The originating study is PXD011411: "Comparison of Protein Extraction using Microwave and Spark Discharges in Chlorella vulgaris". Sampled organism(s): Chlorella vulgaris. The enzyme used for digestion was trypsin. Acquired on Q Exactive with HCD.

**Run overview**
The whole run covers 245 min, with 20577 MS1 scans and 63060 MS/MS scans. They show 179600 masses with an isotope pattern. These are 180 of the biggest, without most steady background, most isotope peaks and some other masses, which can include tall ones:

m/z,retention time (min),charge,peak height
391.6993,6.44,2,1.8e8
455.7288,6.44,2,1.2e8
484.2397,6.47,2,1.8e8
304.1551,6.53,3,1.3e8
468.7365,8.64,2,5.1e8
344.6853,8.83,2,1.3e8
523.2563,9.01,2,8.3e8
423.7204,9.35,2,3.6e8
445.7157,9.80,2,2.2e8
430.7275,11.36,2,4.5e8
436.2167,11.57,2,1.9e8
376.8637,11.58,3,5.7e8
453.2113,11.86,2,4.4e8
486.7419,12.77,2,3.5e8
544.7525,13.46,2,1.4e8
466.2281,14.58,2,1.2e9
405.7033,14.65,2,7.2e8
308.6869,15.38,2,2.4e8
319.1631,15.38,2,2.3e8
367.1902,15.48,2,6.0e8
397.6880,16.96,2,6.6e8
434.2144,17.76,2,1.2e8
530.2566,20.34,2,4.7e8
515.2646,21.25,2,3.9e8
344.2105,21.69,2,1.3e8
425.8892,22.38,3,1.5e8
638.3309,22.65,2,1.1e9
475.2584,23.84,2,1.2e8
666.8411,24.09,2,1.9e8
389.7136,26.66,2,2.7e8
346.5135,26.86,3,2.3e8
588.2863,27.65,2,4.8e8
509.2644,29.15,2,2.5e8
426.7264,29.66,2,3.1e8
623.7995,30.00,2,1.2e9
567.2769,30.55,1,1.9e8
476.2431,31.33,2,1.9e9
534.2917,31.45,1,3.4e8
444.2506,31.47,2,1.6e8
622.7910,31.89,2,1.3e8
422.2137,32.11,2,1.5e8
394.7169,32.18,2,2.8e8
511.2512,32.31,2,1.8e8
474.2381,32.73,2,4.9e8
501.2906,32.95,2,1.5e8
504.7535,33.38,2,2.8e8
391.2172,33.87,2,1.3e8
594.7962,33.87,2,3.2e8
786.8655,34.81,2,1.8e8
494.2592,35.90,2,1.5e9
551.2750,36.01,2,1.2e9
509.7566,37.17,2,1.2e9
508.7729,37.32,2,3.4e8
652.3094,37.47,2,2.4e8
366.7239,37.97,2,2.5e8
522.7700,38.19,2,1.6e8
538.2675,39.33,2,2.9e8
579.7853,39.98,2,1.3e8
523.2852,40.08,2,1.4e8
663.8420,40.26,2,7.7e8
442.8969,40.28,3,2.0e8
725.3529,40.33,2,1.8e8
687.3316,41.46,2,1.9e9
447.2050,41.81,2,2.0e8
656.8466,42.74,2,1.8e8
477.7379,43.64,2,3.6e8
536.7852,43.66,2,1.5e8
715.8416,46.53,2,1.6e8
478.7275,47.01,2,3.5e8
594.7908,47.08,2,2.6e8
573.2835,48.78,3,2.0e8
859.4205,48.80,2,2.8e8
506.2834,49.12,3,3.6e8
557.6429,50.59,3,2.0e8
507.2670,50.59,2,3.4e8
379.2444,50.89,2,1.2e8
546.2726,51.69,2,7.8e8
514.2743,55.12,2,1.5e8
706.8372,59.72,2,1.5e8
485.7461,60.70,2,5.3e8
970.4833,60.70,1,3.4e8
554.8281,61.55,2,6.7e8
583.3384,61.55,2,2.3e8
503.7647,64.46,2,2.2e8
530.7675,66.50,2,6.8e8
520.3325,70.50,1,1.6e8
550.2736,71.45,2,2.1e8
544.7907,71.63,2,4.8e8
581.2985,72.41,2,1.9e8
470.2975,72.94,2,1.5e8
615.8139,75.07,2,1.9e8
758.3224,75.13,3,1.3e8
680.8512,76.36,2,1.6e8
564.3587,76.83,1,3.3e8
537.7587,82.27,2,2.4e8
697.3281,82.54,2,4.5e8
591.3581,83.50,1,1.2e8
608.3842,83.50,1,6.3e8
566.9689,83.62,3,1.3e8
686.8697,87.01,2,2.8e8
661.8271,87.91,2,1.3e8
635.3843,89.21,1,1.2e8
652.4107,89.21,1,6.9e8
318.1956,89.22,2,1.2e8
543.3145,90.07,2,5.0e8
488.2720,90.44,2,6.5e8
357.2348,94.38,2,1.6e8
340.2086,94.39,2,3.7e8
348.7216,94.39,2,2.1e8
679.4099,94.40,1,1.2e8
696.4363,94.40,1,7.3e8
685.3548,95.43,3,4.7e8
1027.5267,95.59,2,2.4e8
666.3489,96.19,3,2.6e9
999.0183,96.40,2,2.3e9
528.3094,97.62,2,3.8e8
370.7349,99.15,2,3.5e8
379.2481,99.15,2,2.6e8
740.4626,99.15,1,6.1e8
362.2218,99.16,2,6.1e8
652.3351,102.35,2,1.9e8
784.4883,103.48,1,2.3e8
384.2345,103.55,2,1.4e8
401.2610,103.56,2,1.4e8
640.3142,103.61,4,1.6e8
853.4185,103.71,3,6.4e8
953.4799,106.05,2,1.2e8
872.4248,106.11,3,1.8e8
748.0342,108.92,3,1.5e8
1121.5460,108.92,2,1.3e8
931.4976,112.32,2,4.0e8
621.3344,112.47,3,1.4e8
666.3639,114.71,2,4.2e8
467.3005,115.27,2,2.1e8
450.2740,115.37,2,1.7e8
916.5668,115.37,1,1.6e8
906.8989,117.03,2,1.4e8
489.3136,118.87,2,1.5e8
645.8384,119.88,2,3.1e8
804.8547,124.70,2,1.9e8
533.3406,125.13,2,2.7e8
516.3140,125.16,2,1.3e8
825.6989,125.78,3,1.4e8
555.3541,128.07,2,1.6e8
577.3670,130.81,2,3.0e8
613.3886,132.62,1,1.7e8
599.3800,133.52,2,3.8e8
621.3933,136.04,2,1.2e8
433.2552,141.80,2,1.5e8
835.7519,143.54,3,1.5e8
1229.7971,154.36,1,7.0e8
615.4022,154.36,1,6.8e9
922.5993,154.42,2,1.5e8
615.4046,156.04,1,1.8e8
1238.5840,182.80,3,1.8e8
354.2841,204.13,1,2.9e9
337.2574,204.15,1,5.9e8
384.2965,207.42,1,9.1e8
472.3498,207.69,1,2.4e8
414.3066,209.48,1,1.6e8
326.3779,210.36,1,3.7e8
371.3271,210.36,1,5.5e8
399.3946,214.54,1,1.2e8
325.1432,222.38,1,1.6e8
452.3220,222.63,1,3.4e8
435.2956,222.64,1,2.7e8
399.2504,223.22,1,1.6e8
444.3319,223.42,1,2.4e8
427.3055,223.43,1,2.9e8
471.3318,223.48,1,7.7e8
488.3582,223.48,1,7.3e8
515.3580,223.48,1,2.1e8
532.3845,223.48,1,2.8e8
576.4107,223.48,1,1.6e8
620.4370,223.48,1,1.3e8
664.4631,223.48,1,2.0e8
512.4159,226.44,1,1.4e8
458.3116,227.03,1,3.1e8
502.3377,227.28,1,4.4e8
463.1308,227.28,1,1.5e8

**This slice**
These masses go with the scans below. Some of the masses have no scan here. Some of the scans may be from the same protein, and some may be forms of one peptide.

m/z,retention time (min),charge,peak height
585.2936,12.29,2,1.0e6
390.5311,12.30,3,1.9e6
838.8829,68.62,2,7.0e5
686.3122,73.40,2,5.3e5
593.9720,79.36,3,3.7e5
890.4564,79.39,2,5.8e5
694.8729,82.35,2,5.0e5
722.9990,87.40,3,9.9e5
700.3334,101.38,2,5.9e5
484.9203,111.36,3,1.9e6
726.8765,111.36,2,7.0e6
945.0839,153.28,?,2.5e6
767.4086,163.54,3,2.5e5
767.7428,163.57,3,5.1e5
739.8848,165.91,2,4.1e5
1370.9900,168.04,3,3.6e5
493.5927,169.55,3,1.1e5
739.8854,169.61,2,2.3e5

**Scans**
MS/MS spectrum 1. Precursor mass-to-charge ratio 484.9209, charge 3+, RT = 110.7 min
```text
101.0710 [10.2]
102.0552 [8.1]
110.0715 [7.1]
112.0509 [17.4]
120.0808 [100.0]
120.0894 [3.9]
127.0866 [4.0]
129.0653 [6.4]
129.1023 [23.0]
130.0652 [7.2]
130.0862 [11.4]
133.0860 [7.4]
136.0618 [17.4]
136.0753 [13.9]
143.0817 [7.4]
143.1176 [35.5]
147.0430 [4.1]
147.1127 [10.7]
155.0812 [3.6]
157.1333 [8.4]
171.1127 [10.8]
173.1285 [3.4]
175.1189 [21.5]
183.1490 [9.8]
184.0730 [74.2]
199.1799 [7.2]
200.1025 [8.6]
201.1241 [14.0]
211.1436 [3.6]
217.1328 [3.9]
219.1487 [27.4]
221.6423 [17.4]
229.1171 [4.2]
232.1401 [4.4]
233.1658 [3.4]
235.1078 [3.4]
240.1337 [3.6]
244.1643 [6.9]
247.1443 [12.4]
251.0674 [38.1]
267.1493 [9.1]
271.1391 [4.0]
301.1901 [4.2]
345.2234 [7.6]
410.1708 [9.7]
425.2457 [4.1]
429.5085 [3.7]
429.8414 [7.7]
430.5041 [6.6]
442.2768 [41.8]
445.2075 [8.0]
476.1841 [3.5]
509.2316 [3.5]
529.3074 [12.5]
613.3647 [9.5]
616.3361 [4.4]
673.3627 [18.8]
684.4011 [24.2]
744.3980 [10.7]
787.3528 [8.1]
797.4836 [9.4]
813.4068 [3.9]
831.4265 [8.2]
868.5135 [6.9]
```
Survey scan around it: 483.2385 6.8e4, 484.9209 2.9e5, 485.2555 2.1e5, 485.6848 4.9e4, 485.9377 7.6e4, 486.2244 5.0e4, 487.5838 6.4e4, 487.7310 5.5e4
Assignments: 120.0808 [Imm-F], 175.1189 [y_1], 219.1487 [a_2], 221.6423 [y_4++], 232.1401 [y_2], 247.1443 [b_2], 345.2234 [y_3], 410.1708 [internal FFD], 425.2457 [y_4-NH3], 442.2768 [y_4], 509.2316 [b_4], 529.3074 [y_5], 616.3361 [y_6], 673.3627 [y_7], 744.3980 [y_8], 831.4265 [y_9]
Matches:
- VFFDISAGSSPLGR: 99%
From: Peptidyl-prolyl cis-trans isomerase (D9Q98_005891, A0A9D4TWN5)

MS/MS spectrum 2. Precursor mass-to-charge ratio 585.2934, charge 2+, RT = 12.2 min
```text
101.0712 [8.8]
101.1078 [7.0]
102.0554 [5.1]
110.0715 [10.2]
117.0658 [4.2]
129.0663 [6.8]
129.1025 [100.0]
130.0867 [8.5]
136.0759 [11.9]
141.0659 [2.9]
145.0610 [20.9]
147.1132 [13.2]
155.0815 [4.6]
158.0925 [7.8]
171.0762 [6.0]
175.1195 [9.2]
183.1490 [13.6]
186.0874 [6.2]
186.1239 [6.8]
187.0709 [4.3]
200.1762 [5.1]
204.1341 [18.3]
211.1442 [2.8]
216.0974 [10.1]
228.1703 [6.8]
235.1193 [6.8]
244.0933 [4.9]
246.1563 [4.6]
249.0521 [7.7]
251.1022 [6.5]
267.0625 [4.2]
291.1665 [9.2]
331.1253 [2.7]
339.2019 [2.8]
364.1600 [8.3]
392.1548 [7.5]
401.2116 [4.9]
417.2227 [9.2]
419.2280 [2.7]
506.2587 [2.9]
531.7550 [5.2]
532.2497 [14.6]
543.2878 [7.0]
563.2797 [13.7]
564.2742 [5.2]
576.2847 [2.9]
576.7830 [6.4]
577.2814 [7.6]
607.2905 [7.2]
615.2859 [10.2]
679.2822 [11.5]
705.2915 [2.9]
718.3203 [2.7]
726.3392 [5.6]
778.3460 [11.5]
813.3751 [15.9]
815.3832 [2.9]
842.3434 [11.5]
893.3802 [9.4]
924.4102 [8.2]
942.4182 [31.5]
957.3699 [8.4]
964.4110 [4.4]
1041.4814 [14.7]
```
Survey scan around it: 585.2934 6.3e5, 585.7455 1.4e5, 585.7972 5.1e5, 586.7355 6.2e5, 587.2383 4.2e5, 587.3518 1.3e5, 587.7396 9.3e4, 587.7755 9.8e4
Assignments: 101.0712 [Imm-Q], 101.1078 [a_1], 102.0554 [Imm-E], 129.1025 [y_1-H2O], 130.0867 [y_1-NH3], 136.0759 [Imm-Y], 147.1132 [y_1], 186.1239 [y_2-H2O], 200.1762 [a_2], 204.1341 [y_2], 211.1442 [b_2-NH3], 228.1703 [b_2], 291.1665 [y_3], 339.2019 [b_3-H2O], 401.2116 [y_4-H2O], 419.2280 [y_4], 506.2587 [y_5], 563.2797 [y_6], 576.2847 [precursor-H2O++], 576.7830 [precursor-NH3++], 577.2814 [precursor-NH3++ isotope], 726.3392 [y_7], 813.3751 [y_8], 924.4102 [y_9-H2O], 942.4182 [y_9], 1041.4814 [y_10]
Matches:
- KVESYGSQSGK: 99%
From: Peptidyl-prolyl cis-trans isomerase (D9Q98_005891, A0A9D4TWN5)

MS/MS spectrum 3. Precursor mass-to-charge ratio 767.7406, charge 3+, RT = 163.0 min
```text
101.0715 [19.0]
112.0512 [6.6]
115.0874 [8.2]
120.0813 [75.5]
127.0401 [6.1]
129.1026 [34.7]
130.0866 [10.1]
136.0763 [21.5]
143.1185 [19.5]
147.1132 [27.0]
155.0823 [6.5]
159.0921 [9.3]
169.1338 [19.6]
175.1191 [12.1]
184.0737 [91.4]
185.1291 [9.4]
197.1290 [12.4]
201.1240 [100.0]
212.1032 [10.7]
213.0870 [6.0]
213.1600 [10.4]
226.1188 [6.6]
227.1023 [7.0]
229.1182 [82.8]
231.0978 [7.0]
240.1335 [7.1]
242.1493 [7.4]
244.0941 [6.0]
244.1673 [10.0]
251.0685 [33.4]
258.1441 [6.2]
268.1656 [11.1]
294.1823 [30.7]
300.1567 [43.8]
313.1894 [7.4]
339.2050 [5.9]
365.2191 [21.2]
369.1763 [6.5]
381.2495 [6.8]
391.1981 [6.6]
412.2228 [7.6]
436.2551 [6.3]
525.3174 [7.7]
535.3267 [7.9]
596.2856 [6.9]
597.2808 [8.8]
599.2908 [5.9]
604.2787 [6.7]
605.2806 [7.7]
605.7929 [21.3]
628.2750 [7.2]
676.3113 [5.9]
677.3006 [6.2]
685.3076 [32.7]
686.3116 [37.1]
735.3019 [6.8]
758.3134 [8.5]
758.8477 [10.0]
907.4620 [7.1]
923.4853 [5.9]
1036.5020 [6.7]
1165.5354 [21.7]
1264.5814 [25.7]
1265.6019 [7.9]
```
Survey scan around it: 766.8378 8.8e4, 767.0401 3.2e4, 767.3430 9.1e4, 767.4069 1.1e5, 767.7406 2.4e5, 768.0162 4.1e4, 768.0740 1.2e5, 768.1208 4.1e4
Assignments: 101.0715 [Imm-Q], 120.0813 [Imm-F], 129.1026 [y_1-H2O], 130.0866 [y_1-NH3], 147.1132 [y_1], 169.1338 [internal PV-CO], 185.1291 [internal LA], 197.1290 [internal PV], 201.1240 [a_2], 213.1600 [internal LV], 229.1182 [b_2], 242.1493 [internal VAA], 244.0941 [internal DQ], 268.1656 [y_5++], 294.1823 [y_2], 300.1567 [b_3], 365.2191 [y_3], 381.2495 [internal PVAL], 436.2551 [y_4], 535.3267 [y_5], 907.4620 [y_8], 1036.5020 [y_9], 1165.5354 [y_10]
Matches:
- DLAVGSPVALLVEEEDQVAAFK selected as M+1: 99%
From: Dihydrolipoamide acetyltransferase component of pyruvate dehydrogenase complex (D9Q98_005680, A0A9D4YWC9)

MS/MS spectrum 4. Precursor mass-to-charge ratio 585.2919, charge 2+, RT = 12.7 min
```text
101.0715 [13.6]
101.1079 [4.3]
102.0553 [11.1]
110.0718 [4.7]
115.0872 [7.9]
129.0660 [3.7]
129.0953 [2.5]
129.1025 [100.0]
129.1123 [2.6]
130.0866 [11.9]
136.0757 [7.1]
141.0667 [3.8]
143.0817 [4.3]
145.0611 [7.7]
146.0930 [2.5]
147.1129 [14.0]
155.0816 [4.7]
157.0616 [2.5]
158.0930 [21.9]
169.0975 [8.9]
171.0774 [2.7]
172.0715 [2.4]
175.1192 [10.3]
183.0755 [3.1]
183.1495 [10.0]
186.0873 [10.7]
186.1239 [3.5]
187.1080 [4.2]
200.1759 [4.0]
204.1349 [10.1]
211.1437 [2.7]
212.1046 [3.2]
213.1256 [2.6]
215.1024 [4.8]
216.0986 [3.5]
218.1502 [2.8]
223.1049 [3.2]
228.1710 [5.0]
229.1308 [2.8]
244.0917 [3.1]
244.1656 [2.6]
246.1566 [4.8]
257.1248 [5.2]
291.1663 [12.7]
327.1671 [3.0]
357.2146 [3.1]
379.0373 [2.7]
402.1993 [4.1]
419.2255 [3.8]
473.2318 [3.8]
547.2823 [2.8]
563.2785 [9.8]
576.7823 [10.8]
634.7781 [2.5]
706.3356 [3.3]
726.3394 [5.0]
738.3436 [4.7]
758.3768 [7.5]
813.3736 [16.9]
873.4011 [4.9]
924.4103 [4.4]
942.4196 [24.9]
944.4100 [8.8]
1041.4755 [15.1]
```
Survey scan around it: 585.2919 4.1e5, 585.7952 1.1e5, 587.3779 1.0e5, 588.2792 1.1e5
The same precursor as scan 2. Recurring here: scan 2's y_1, y_2, y_3, y_4, y_6, y_7, y_8 and y_9.
Assignments: 101.0715 [Imm-Q], 101.1079 [a_1], 102.0553 [Imm-E], 129.1025 [y_1-H2O], 130.0866 [y_1-NH3], 136.0757 [Imm-Y], 147.1129 [y_1], 186.1239 [y_2-H2O], 187.1080 [y_2-NH3], 200.1759 [a_2], 204.1349 [y_2], 211.1437 [b_2-NH3], 228.1710 [b_2], 291.1663 [y_3], 357.2146 [b_3], 402.1993 [y_4-NH3], 419.2255 [y_4], 563.2785 [y_6], 576.7823 [precursor-NH3++], 726.3394 [y_7], 813.3736 [y_8], 924.4103 [y_9-H2O], 942.4196 [y_9]
Matches:
- KVESYGSQSGK: 99%
From: Peptidyl-prolyl cis-trans isomerase (D9Q98_005891, A0A9D4TWN5)

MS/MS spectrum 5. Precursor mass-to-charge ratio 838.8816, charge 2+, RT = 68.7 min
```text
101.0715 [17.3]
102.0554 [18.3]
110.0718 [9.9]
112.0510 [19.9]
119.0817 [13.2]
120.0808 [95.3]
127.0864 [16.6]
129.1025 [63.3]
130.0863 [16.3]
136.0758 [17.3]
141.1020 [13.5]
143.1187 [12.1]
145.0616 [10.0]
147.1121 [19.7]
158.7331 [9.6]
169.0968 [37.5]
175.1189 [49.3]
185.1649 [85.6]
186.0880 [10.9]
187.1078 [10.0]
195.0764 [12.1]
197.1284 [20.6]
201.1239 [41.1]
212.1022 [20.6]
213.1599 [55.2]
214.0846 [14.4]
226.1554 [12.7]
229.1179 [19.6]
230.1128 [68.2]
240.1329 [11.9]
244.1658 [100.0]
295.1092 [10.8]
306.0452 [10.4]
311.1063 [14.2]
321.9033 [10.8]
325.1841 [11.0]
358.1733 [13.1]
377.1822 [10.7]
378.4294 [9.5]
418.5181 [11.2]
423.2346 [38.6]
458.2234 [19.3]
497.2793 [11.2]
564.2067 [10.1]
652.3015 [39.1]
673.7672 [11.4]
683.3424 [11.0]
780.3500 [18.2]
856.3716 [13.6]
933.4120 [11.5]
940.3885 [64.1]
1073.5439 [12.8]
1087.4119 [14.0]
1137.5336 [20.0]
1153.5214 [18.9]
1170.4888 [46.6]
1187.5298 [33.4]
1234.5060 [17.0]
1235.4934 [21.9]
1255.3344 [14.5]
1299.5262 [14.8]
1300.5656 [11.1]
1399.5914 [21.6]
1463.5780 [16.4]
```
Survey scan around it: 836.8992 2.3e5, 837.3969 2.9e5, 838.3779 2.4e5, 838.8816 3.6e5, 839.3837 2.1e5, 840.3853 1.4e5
Assignments: 101.0715 [Imm-Q], 120.0808 [Imm-F], 175.1189 [y_1], 185.1649 [a_2], 213.1599 [b_2], 377.1822 [internal TQF], 423.2346 [y_3], 652.3015 [y_6], 780.3500 [y_7], 940.3885 [y_8], 1087.4119 [y_9], 1170.4888 [y_10-CH4SO], 1234.5060 [y_10], 1235.4934 [b_11-H2O], 1399.5914 [y_12-CH4SO], 1463.5780 [y_12]
Matches:
- VITQFM[+15.9949]C[+57.0215]QGGDFTR selected as M+1: 99%
From: Peptidyl-prolyl cis-trans isomerase (D9Q98_005891, A0A9D4TWN5)

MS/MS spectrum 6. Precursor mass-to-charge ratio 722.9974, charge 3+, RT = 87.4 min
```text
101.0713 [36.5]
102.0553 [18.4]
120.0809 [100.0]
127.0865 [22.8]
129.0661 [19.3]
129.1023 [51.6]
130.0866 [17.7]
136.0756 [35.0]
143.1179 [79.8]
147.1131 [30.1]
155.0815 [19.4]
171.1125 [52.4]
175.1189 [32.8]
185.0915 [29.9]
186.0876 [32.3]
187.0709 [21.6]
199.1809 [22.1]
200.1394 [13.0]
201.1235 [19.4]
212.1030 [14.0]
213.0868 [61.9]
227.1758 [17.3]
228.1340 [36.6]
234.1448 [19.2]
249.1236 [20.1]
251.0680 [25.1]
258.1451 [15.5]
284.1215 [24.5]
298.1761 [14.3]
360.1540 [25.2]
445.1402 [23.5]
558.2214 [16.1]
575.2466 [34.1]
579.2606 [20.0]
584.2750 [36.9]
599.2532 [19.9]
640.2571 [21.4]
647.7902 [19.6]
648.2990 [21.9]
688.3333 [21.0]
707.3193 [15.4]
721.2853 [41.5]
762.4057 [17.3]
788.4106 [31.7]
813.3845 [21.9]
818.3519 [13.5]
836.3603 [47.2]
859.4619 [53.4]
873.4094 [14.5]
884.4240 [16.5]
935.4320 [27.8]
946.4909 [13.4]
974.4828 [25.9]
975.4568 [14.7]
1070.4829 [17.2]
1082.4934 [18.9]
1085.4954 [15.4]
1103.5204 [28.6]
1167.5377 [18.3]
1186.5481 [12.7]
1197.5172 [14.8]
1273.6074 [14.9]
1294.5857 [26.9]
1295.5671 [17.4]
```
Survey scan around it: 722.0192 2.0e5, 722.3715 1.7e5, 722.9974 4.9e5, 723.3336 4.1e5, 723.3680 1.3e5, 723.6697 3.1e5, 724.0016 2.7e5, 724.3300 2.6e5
Assignments: 101.0713 [a_1], 102.0553 [Imm-E], 120.0809 [Imm-F], 129.1023 [y_1-H2O], 130.0866 [y_1-NH3], 147.1131 [y_1], 212.1030 [b_2-CH4SO], 234.1448 [y_2], 360.1540 [internal PDF], 445.1402 [b_4-NH3], 558.2214 [b_5-NH3], 575.2466 [b_5], 579.2606 [y_5], 647.7902 [y_11++], 688.3333 [b_6], 707.3193 [y_6], 818.3519 [y_7-H2O], 836.3603 [y_7], 873.4094 [b_8], 935.4320 [y_8], 1082.4934 [y_9], 1085.4954 [b_10], 1197.5172 [y_10], 1294.5857 [y_11]
Matches:
- QM[+15.9949]GELIGQPDFVEQSEESK: 99%
From: RanBD1 domain-containing protein (D9Q98_006808, A0A9D4TIW1)
Likely co-fragmented peptide: FEPGEAGTGFEFR [z=2] - 175.1189 [y_1], 813.3845 [y_7], 884.4240 [y_8], 1070.4829 [y_10], 1167.5377 [y_11]

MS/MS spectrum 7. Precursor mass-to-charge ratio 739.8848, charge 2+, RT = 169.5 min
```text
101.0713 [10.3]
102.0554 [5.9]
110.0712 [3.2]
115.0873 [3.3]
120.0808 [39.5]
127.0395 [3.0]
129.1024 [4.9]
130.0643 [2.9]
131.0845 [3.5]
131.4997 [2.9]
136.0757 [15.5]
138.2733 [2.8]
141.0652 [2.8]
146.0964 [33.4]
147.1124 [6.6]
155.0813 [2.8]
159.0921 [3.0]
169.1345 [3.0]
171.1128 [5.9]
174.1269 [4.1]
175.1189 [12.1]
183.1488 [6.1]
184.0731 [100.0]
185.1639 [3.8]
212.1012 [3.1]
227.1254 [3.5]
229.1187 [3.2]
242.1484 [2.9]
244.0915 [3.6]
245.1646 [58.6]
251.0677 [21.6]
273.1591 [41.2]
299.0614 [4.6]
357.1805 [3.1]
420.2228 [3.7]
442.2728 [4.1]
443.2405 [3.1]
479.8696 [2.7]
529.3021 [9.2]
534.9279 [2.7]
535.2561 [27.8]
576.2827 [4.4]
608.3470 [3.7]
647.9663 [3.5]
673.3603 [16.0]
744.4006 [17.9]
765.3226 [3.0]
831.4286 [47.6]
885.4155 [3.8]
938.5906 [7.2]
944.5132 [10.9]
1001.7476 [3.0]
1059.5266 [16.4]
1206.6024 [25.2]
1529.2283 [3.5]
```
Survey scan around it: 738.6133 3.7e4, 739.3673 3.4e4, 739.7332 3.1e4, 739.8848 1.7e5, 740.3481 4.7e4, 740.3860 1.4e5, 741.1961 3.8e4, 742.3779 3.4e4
Against scan 1, this peptide measures about 26.01 Da heavier. The peaks in common include scan 1's y_1, y_4, y_5, y_7, y_8 and y_9. Moved by the same mass: that scan's b_2 to 273.1591, b_4 to 535.2561.
Assignments: 120.0808 [Imm-F], 171.1128 [internal LG], 175.1189 [y_1], 229.1187 [internal DI], 245.1646 [a_2], 273.1591 [b_2], 420.2228 [b_3], 442.2728 [y_4], 529.3021 [y_5], 535.2561 [b_4], 673.3603 [y_7], 744.4006 [y_8], 831.4286 [y_9], 944.5132 [y_10], 1059.5266 [y_11], 1206.6024 [y_12]
Matches:
- [+26.0157]-VFFDISAGSSPLGR: 85%
- another sequence or form: 15%
From: Peptidyl-prolyl cis-trans isomerase (D9Q98_005891, A0A9D4TWN5)

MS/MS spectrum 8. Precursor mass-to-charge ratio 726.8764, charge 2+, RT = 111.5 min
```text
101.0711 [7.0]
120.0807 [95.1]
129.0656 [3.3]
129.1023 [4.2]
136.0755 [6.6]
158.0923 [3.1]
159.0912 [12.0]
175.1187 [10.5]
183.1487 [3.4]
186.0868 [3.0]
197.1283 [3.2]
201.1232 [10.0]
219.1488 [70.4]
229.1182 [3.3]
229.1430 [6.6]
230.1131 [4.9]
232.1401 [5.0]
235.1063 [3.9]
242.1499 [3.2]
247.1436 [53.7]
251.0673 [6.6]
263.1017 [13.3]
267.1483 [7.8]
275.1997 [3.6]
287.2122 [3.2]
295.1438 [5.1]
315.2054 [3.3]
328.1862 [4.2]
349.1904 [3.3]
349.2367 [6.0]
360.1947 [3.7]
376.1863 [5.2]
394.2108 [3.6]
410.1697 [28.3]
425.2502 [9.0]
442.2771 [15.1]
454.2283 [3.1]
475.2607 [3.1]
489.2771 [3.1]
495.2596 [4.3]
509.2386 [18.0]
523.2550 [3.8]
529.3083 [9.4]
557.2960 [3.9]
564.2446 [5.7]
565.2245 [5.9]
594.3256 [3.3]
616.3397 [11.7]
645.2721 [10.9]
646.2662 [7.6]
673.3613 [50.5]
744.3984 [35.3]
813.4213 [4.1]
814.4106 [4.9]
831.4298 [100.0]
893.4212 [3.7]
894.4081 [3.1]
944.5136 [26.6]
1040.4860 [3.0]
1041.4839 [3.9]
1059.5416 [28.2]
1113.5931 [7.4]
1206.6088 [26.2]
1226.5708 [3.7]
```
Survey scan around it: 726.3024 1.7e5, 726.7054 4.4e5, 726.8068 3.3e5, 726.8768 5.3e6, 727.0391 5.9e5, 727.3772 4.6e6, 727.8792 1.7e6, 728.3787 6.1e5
Same neutral mass as scan 1, in a different charge state. The peaks in common include that scan's y_1, y_2, y_4, y_5, y_6, y_7, y_8 and y_9.
Assignments: 101.0711 [internal AG-CO], 120.0807 [Imm-F], 129.0656 [internal AG], 158.0923 [y_1-NH3], 175.1187 [y_1], 201.1232 [internal IS], 219.1488 [a_2], 229.1182 [internal DI], 232.1401 [y_2], 235.1063 [internal FD-CO], 247.1436 [b_2], 263.1017 [internal FD], 267.1483 [internal FF-CO], 295.1438 [internal FF], 376.1863 [internal FDI], 394.2108 [b_3], 410.1697 [internal FFD], 425.2502 [y_4-NH3], 442.2771 [y_4], 509.2386 [b_4], 523.2550 [internal FFDI], 529.3083 [y_5], 616.3397 [y_6], 673.3613 [y_7], 744.3984 [y_8], 813.4213 [y_9-H2O], 814.4106 [y_9-NH3], 831.4298 [y_9], 944.5136 [y_10], 1059.5416 [y_11], 1206.6088 [y_12]
Matches:
- VFFDISAGSSPLGR: 99%
From: Peptidyl-prolyl cis-trans isomerase (D9Q98_005891, A0A9D4TWN5)

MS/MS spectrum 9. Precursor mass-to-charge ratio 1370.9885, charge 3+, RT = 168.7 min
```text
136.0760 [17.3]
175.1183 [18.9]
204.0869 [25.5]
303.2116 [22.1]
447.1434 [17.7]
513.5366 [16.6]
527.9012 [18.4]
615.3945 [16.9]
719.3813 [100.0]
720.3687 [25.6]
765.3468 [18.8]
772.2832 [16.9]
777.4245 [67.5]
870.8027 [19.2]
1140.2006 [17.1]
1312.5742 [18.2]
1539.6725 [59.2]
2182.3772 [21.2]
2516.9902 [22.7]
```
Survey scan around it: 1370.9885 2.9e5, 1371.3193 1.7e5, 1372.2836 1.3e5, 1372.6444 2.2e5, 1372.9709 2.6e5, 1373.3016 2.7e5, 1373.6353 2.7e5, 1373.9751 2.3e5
Assignments: no ion series assigned
Matches: no peptide assigned

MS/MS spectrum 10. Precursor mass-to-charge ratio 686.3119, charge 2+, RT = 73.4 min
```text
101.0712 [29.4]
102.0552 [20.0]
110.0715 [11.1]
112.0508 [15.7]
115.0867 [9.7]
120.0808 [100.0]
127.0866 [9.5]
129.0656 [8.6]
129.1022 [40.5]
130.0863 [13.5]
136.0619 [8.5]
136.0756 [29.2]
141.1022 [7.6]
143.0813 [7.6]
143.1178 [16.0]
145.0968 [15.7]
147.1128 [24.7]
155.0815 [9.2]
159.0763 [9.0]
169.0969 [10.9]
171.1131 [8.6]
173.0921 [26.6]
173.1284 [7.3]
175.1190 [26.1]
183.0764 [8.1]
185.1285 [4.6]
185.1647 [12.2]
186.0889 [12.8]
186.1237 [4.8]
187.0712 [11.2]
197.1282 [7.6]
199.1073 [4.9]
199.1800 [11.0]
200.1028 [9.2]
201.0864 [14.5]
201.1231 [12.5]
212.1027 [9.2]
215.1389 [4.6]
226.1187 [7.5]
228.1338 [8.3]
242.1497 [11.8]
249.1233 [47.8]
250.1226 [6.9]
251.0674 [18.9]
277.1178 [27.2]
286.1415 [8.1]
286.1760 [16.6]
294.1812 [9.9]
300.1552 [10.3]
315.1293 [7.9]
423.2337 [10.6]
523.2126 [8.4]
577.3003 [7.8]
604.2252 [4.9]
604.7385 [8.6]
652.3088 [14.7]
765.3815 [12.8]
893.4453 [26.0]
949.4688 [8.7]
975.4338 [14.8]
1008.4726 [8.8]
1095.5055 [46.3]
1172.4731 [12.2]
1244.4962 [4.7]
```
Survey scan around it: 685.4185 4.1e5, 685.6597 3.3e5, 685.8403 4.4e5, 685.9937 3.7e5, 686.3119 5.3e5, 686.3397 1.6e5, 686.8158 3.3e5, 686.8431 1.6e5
Assignments: 102.0552 [Imm-E], 120.0808 [Imm-F], 175.1190 [y_1], 242.1497 [internal GAL], 249.1233 [a_2], 277.1178 [b_2], 423.2337 [y_3], 652.3088 [y_5], 765.3815 [y_6], 893.4453 [y_8], 1008.4726 [y_9], 1095.5055 [y_10]
Matches:
- FESDGALNN[+0.9840]TFR: 70%
- FESDGALN[+0.9840]NTFR: 30%
The fragments leave the site open.
From: Uncharacterized protein (D9Q98_000832, A0A9D4Z201)

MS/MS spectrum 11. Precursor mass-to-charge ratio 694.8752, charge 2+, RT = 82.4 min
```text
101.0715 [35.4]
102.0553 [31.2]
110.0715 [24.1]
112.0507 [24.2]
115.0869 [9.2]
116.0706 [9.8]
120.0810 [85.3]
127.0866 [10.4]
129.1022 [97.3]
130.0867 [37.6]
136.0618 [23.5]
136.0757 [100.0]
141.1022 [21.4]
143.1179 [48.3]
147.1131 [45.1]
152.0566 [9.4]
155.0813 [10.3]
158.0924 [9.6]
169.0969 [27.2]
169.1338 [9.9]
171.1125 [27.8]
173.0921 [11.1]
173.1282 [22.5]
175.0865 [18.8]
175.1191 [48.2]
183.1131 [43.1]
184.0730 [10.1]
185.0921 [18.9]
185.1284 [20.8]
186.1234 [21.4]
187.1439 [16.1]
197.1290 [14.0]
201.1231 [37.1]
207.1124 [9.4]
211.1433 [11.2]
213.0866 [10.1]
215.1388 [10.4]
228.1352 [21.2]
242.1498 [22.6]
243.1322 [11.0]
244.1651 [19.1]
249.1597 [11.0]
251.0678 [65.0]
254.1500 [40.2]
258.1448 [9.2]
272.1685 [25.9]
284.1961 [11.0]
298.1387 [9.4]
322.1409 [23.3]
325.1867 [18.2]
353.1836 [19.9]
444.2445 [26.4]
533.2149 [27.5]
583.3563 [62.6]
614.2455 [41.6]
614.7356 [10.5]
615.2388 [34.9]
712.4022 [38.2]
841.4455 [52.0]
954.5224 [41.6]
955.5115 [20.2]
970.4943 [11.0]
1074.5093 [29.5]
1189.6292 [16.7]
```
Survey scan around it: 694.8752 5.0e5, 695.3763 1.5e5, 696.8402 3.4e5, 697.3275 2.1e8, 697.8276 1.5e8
Assignments: 102.0553 [Imm-E], 136.0757 [Imm-Y], 158.0924 [y_1-NH3], 173.1282 [a_2], 175.1191 [y_1], 183.1131 [b_2-H2O], 201.1231 [b_2], 244.1651 [a_3], 254.1500 [b_3-H2O], 272.1685 [y_2], 322.1409 [internal SAY], 583.3563 [y_5], 712.4022 [y_6], 841.4455 [y_7], 954.5224 [y_8]
Matches:
- ISAYLEEPLTPR: 99%
From: Uncharacterized protein (D9Q98_000832, A0A9D4Z201)

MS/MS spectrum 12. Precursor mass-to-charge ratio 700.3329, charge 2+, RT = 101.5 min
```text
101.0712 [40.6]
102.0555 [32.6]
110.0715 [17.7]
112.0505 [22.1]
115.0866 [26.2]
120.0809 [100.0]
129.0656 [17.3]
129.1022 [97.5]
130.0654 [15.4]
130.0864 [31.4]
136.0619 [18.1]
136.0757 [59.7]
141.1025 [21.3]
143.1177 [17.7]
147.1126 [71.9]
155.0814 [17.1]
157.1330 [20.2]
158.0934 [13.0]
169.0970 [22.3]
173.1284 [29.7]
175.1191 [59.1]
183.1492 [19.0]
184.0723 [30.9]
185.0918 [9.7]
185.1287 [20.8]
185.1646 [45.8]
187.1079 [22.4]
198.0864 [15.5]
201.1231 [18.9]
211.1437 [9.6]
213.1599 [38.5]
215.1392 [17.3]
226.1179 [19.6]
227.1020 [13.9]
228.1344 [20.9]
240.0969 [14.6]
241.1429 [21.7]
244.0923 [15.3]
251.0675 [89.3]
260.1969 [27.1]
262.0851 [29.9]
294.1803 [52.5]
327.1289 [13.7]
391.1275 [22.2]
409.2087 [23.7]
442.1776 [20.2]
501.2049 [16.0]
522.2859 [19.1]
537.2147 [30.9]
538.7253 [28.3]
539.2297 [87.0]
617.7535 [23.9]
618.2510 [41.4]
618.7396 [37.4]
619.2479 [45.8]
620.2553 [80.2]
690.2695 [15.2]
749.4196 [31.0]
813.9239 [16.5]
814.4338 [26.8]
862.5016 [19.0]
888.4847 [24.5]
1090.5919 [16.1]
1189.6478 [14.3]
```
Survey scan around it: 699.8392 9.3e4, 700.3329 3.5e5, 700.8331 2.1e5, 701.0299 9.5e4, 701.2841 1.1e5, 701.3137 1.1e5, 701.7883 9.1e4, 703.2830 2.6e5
Assignments: 102.0555 [Imm-E], 120.0809 [Imm-F], 129.1022 [y_1-H2O], 130.0864 [y_1-NH3], 147.1126 [y_1], 198.0864 [b_2-CH4SO], 228.1344 [internal LGG], 262.0851 [b_2], 294.1803 [y_2], 327.1289 [b_3-CH4SO], 391.1275 [b_3], 409.2087 [y_3], 522.2859 [y_4], 749.4196 [y_7], 862.5016 [y_8]
Matches:
- M[+15.9949]NEM[+15.9949]LGGILDFK: 95%
From: Uncharacterized protein (D9Q98_000832, A0A9D4Z201)

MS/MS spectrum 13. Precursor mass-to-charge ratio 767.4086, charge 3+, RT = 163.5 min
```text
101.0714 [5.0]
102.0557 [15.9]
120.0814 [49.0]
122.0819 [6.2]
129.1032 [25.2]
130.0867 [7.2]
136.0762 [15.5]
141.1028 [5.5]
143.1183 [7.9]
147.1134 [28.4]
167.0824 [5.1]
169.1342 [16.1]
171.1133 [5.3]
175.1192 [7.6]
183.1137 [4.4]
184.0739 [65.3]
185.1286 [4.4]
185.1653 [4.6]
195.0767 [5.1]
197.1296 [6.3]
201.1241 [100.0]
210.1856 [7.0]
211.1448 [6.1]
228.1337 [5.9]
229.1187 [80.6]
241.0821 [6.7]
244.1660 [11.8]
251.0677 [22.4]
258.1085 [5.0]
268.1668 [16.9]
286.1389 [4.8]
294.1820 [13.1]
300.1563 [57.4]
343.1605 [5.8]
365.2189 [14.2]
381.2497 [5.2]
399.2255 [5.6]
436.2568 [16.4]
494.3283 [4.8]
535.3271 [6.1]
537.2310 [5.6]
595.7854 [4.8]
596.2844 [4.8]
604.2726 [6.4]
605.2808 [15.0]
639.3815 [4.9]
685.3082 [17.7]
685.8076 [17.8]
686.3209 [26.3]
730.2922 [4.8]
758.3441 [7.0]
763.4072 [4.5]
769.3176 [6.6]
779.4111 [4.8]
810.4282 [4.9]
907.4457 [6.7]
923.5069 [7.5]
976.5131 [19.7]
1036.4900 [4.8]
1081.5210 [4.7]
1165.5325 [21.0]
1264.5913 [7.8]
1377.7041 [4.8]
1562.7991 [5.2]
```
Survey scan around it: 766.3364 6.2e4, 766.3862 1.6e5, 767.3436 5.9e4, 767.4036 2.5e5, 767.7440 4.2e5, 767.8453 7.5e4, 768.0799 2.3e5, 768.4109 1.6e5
Assignments: 101.0714 [Imm-Q], 102.0557 [Imm-E], 120.0814 [Imm-F], 129.1032 [y_1-H2O], 130.0867 [y_1-NH3], 143.1183 [internal AV-CO], 147.1134 [y_1], 169.1342 [internal PV-CO], 171.1133 [internal AV], 183.1137 [y_3++], 185.1286 [internal LA], 197.1296 [internal PV], 201.1241 [a_2], 228.1337 [internal QV], 229.1187 [b_2], 268.1668 [y_5++], 294.1820 [y_2], 300.1563 [b_3], 343.1605 [internal DQV], 365.2189 [y_3], 381.2497 [internal PVAL], 399.2255 [b_4], 436.2568 [y_4], 535.3271 [y_5], 810.4282 [b_9], 907.4457 [y_8], 1036.4900 [y_9], 1165.5325 [y_10], 1377.7041 [y_12]
Matches:
- DLAVGSPVALLVEEEDQVAAFK: 99%
From: Dihydrolipoamide acetyltransferase component of pyruvate dehydrogenase complex (D9Q98_005680, A0A9D4YWC9)

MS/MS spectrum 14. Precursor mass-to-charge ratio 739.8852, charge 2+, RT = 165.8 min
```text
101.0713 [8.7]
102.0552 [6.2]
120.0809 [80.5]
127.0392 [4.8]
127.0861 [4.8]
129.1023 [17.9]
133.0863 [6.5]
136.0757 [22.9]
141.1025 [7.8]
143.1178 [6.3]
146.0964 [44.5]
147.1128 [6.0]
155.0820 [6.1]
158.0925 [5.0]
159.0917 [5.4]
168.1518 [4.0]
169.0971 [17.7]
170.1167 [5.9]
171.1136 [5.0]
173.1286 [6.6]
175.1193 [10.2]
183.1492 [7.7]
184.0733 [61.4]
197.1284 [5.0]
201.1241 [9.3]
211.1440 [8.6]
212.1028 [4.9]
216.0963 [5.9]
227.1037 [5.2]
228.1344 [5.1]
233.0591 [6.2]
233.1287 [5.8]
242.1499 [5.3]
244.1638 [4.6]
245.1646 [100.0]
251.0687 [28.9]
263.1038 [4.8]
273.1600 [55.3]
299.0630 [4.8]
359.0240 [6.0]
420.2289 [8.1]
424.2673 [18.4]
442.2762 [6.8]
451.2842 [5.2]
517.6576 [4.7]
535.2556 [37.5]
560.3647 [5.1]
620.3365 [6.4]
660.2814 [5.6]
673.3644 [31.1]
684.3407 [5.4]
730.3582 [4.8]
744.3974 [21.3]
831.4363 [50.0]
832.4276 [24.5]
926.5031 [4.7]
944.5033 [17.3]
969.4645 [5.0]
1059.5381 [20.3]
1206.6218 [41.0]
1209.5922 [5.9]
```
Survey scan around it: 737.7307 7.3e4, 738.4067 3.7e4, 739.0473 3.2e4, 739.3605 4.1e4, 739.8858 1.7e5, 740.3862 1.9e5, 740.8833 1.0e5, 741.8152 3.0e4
Same precursor as scan 7, but 4 min earlier. The peaks in common include scan 7's y_1, y_4, y_7, y_8, y_9, y_10, y_11 and y_12.
Assignments: 120.0809 [Imm-F], 143.1178 [internal LG-CO], 158.0925 [y_1-NH3], 171.1136 [internal LG], 173.1286 [internal IS-CO], 175.1193 [y_1], 183.1492 [internal PL-CO], 201.1241 [internal IS], 211.1440 [internal PL], 216.0963 [internal SAG], 245.1646 [a_2], 263.1038 [internal FD], 273.1600 [b_2], 420.2289 [b_3], 424.2673 [y_4-H2O], 442.2762 [y_4], 535.2556 [b_4], 673.3644 [y_7], 744.3974 [y_8], 831.4363 [y_9], 926.5031 [y_10-H2O], 944.5033 [y_10], 1059.5381 [y_11], 1206.6218 [y_12]
Matches:
- [+26.0157]-VFFDISAGSSPLGR: 85%
- another sequence or form: 15%
From: Peptidyl-prolyl cis-trans isomerase (D9Q98_005891, A0A9D4TWN5)

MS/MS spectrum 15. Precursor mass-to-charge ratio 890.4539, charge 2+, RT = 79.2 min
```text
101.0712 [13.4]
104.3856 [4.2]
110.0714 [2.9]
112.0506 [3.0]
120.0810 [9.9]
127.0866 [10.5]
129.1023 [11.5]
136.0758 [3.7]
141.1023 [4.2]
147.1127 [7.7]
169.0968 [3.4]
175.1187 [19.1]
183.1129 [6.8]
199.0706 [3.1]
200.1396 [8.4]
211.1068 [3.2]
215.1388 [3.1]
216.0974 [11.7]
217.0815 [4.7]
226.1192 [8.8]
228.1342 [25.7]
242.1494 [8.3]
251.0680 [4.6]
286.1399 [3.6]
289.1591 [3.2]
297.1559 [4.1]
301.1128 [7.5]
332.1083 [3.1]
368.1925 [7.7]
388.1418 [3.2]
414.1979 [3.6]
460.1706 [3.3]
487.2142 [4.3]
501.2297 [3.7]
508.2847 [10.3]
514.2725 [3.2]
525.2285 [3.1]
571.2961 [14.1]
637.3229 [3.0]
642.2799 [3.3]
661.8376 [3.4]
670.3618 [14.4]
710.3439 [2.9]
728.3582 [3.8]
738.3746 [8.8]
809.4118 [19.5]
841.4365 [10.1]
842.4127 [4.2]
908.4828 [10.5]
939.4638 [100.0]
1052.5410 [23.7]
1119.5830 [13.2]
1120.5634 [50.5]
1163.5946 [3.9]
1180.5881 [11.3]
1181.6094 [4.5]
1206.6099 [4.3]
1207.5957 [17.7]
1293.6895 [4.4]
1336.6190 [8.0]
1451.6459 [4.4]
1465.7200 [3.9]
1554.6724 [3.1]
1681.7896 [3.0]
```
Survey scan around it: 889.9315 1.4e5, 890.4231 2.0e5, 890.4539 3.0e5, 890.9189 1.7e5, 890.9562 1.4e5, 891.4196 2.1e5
Assignments: 101.0712 [Imm-Q], 169.0968 [b_2-H2O], 175.1187 [y_1], 226.1192 [internal PGA], 286.1399 [internal GDL], 289.1591 [y_3], 297.1559 [b_3-H2O], 301.1128 [internal QGD], 414.1979 [internal QGDL], 487.2142 [b_5], 514.2725 [y_6], 571.2961 [y_7], 670.3618 [y_8], 710.3439 [b_7-H2O], 728.3582 [b_7], 841.4365 [b_8], 842.4127 [y_10], 939.4638 [y_11], 1052.5410 [y_12], 1163.5946 [y_13-NH3], 1180.5881 [y_13], 1293.6895 [y_14], 1465.7200 [y_16]
Matches:
- VSQGDLQLPGDVGPGAGGR: 99%
From: Uncharacterized protein (D9Q98_005841, A0A9D4Z0B0)

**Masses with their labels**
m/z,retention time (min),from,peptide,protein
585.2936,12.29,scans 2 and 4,KVESYGSQSGK,Peptidyl-prolyl cis-trans isomerase (A0A9D4TWN5)
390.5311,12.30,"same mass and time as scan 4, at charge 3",KVESYGSQSGK,Peptidyl-prolyl cis-trans isomerase (A0A9D4TWN5)
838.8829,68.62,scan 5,VITQFM[+15.9949]C[+57.0215]QGGDFTR selected as M+1,Peptidyl-prolyl cis-trans isomerase (A0A9D4TWN5)
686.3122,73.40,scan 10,FESDGALNN[+0.9840]TFR (site uncertain),Uncharacterized protein (A0A9D4Z201)
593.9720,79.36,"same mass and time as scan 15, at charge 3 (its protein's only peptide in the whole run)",VSQGDLQLPGDVGPGAGGR,Uncharacterized protein (A0A9D4Z0B0) (rests on one peptide)
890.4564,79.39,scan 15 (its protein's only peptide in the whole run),VSQGDLQLPGDVGPGAGGR,Uncharacterized protein (A0A9D4Z0B0) (rests on one peptide)
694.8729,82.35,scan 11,ISAYLEEPLTPR,Uncharacterized protein (A0A9D4Z201)
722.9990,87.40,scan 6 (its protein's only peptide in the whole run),QM[+15.9949]GELIGQPDFVEQSEESK,RanBD1 domain-containing protein (A0A9D4TIW1) (rests on one peptide)
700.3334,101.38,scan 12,M[+15.9949]NEM[+15.9949]LGGILDFK,Uncharacterized protein (A0A9D4Z201)
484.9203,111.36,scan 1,VFFDISAGSSPLGR,Peptidyl-prolyl cis-trans isomerase (A0A9D4TWN5)
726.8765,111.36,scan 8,VFFDISAGSSPLGR,Peptidyl-prolyl cis-trans isomerase (A0A9D4TWN5)
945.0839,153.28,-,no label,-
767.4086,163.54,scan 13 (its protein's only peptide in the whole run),DLAVGSPVALLVEEEDQVAAFK,Dihydrolipoamide acetyltransferase component of pyruvate dehydrogenase complex (A0A9D4YWC9) (rests on one peptide)
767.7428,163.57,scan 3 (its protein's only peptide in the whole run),DLAVGSPVALLVEEEDQVAAFK selected as M+1,Dihydrolipoamide acetyltransferase component of pyruvate dehydrogenase complex (A0A9D4YWC9) (rests on one peptide)
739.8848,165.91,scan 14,[+26.0157]-VFFDISAGSSPLGR,Peptidyl-prolyl cis-trans isomerase (A0A9D4TWN5)
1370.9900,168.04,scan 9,no label,-
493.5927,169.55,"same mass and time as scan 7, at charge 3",[+26.0157]-VFFDISAGSSPLGR,Peptidyl-prolyl cis-trans isomerase (A0A9D4TWN5)
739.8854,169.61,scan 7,[+26.0157]-VFFDISAGSSPLGR,Peptidyl-prolyl cis-trans isomerase (A0A9D4TWN5)

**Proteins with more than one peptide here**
- Scans 1, 2, 4, 5, 7, 8 and 14: 3 peptides of Peptidyl-prolyl cis-trans isomerase (D9Q98_005891, A0A9D4TWN5). These scans cover residues 6-19, 63-76 and 148-158 of its 172 residues.
- Scans 10, 11 and 12: 3 peptides of Uncharacterized protein (D9Q98_000832, A0A9D4Z201). These scans cover residues 398-409, 420-431 and 459-470 of its 600 residues.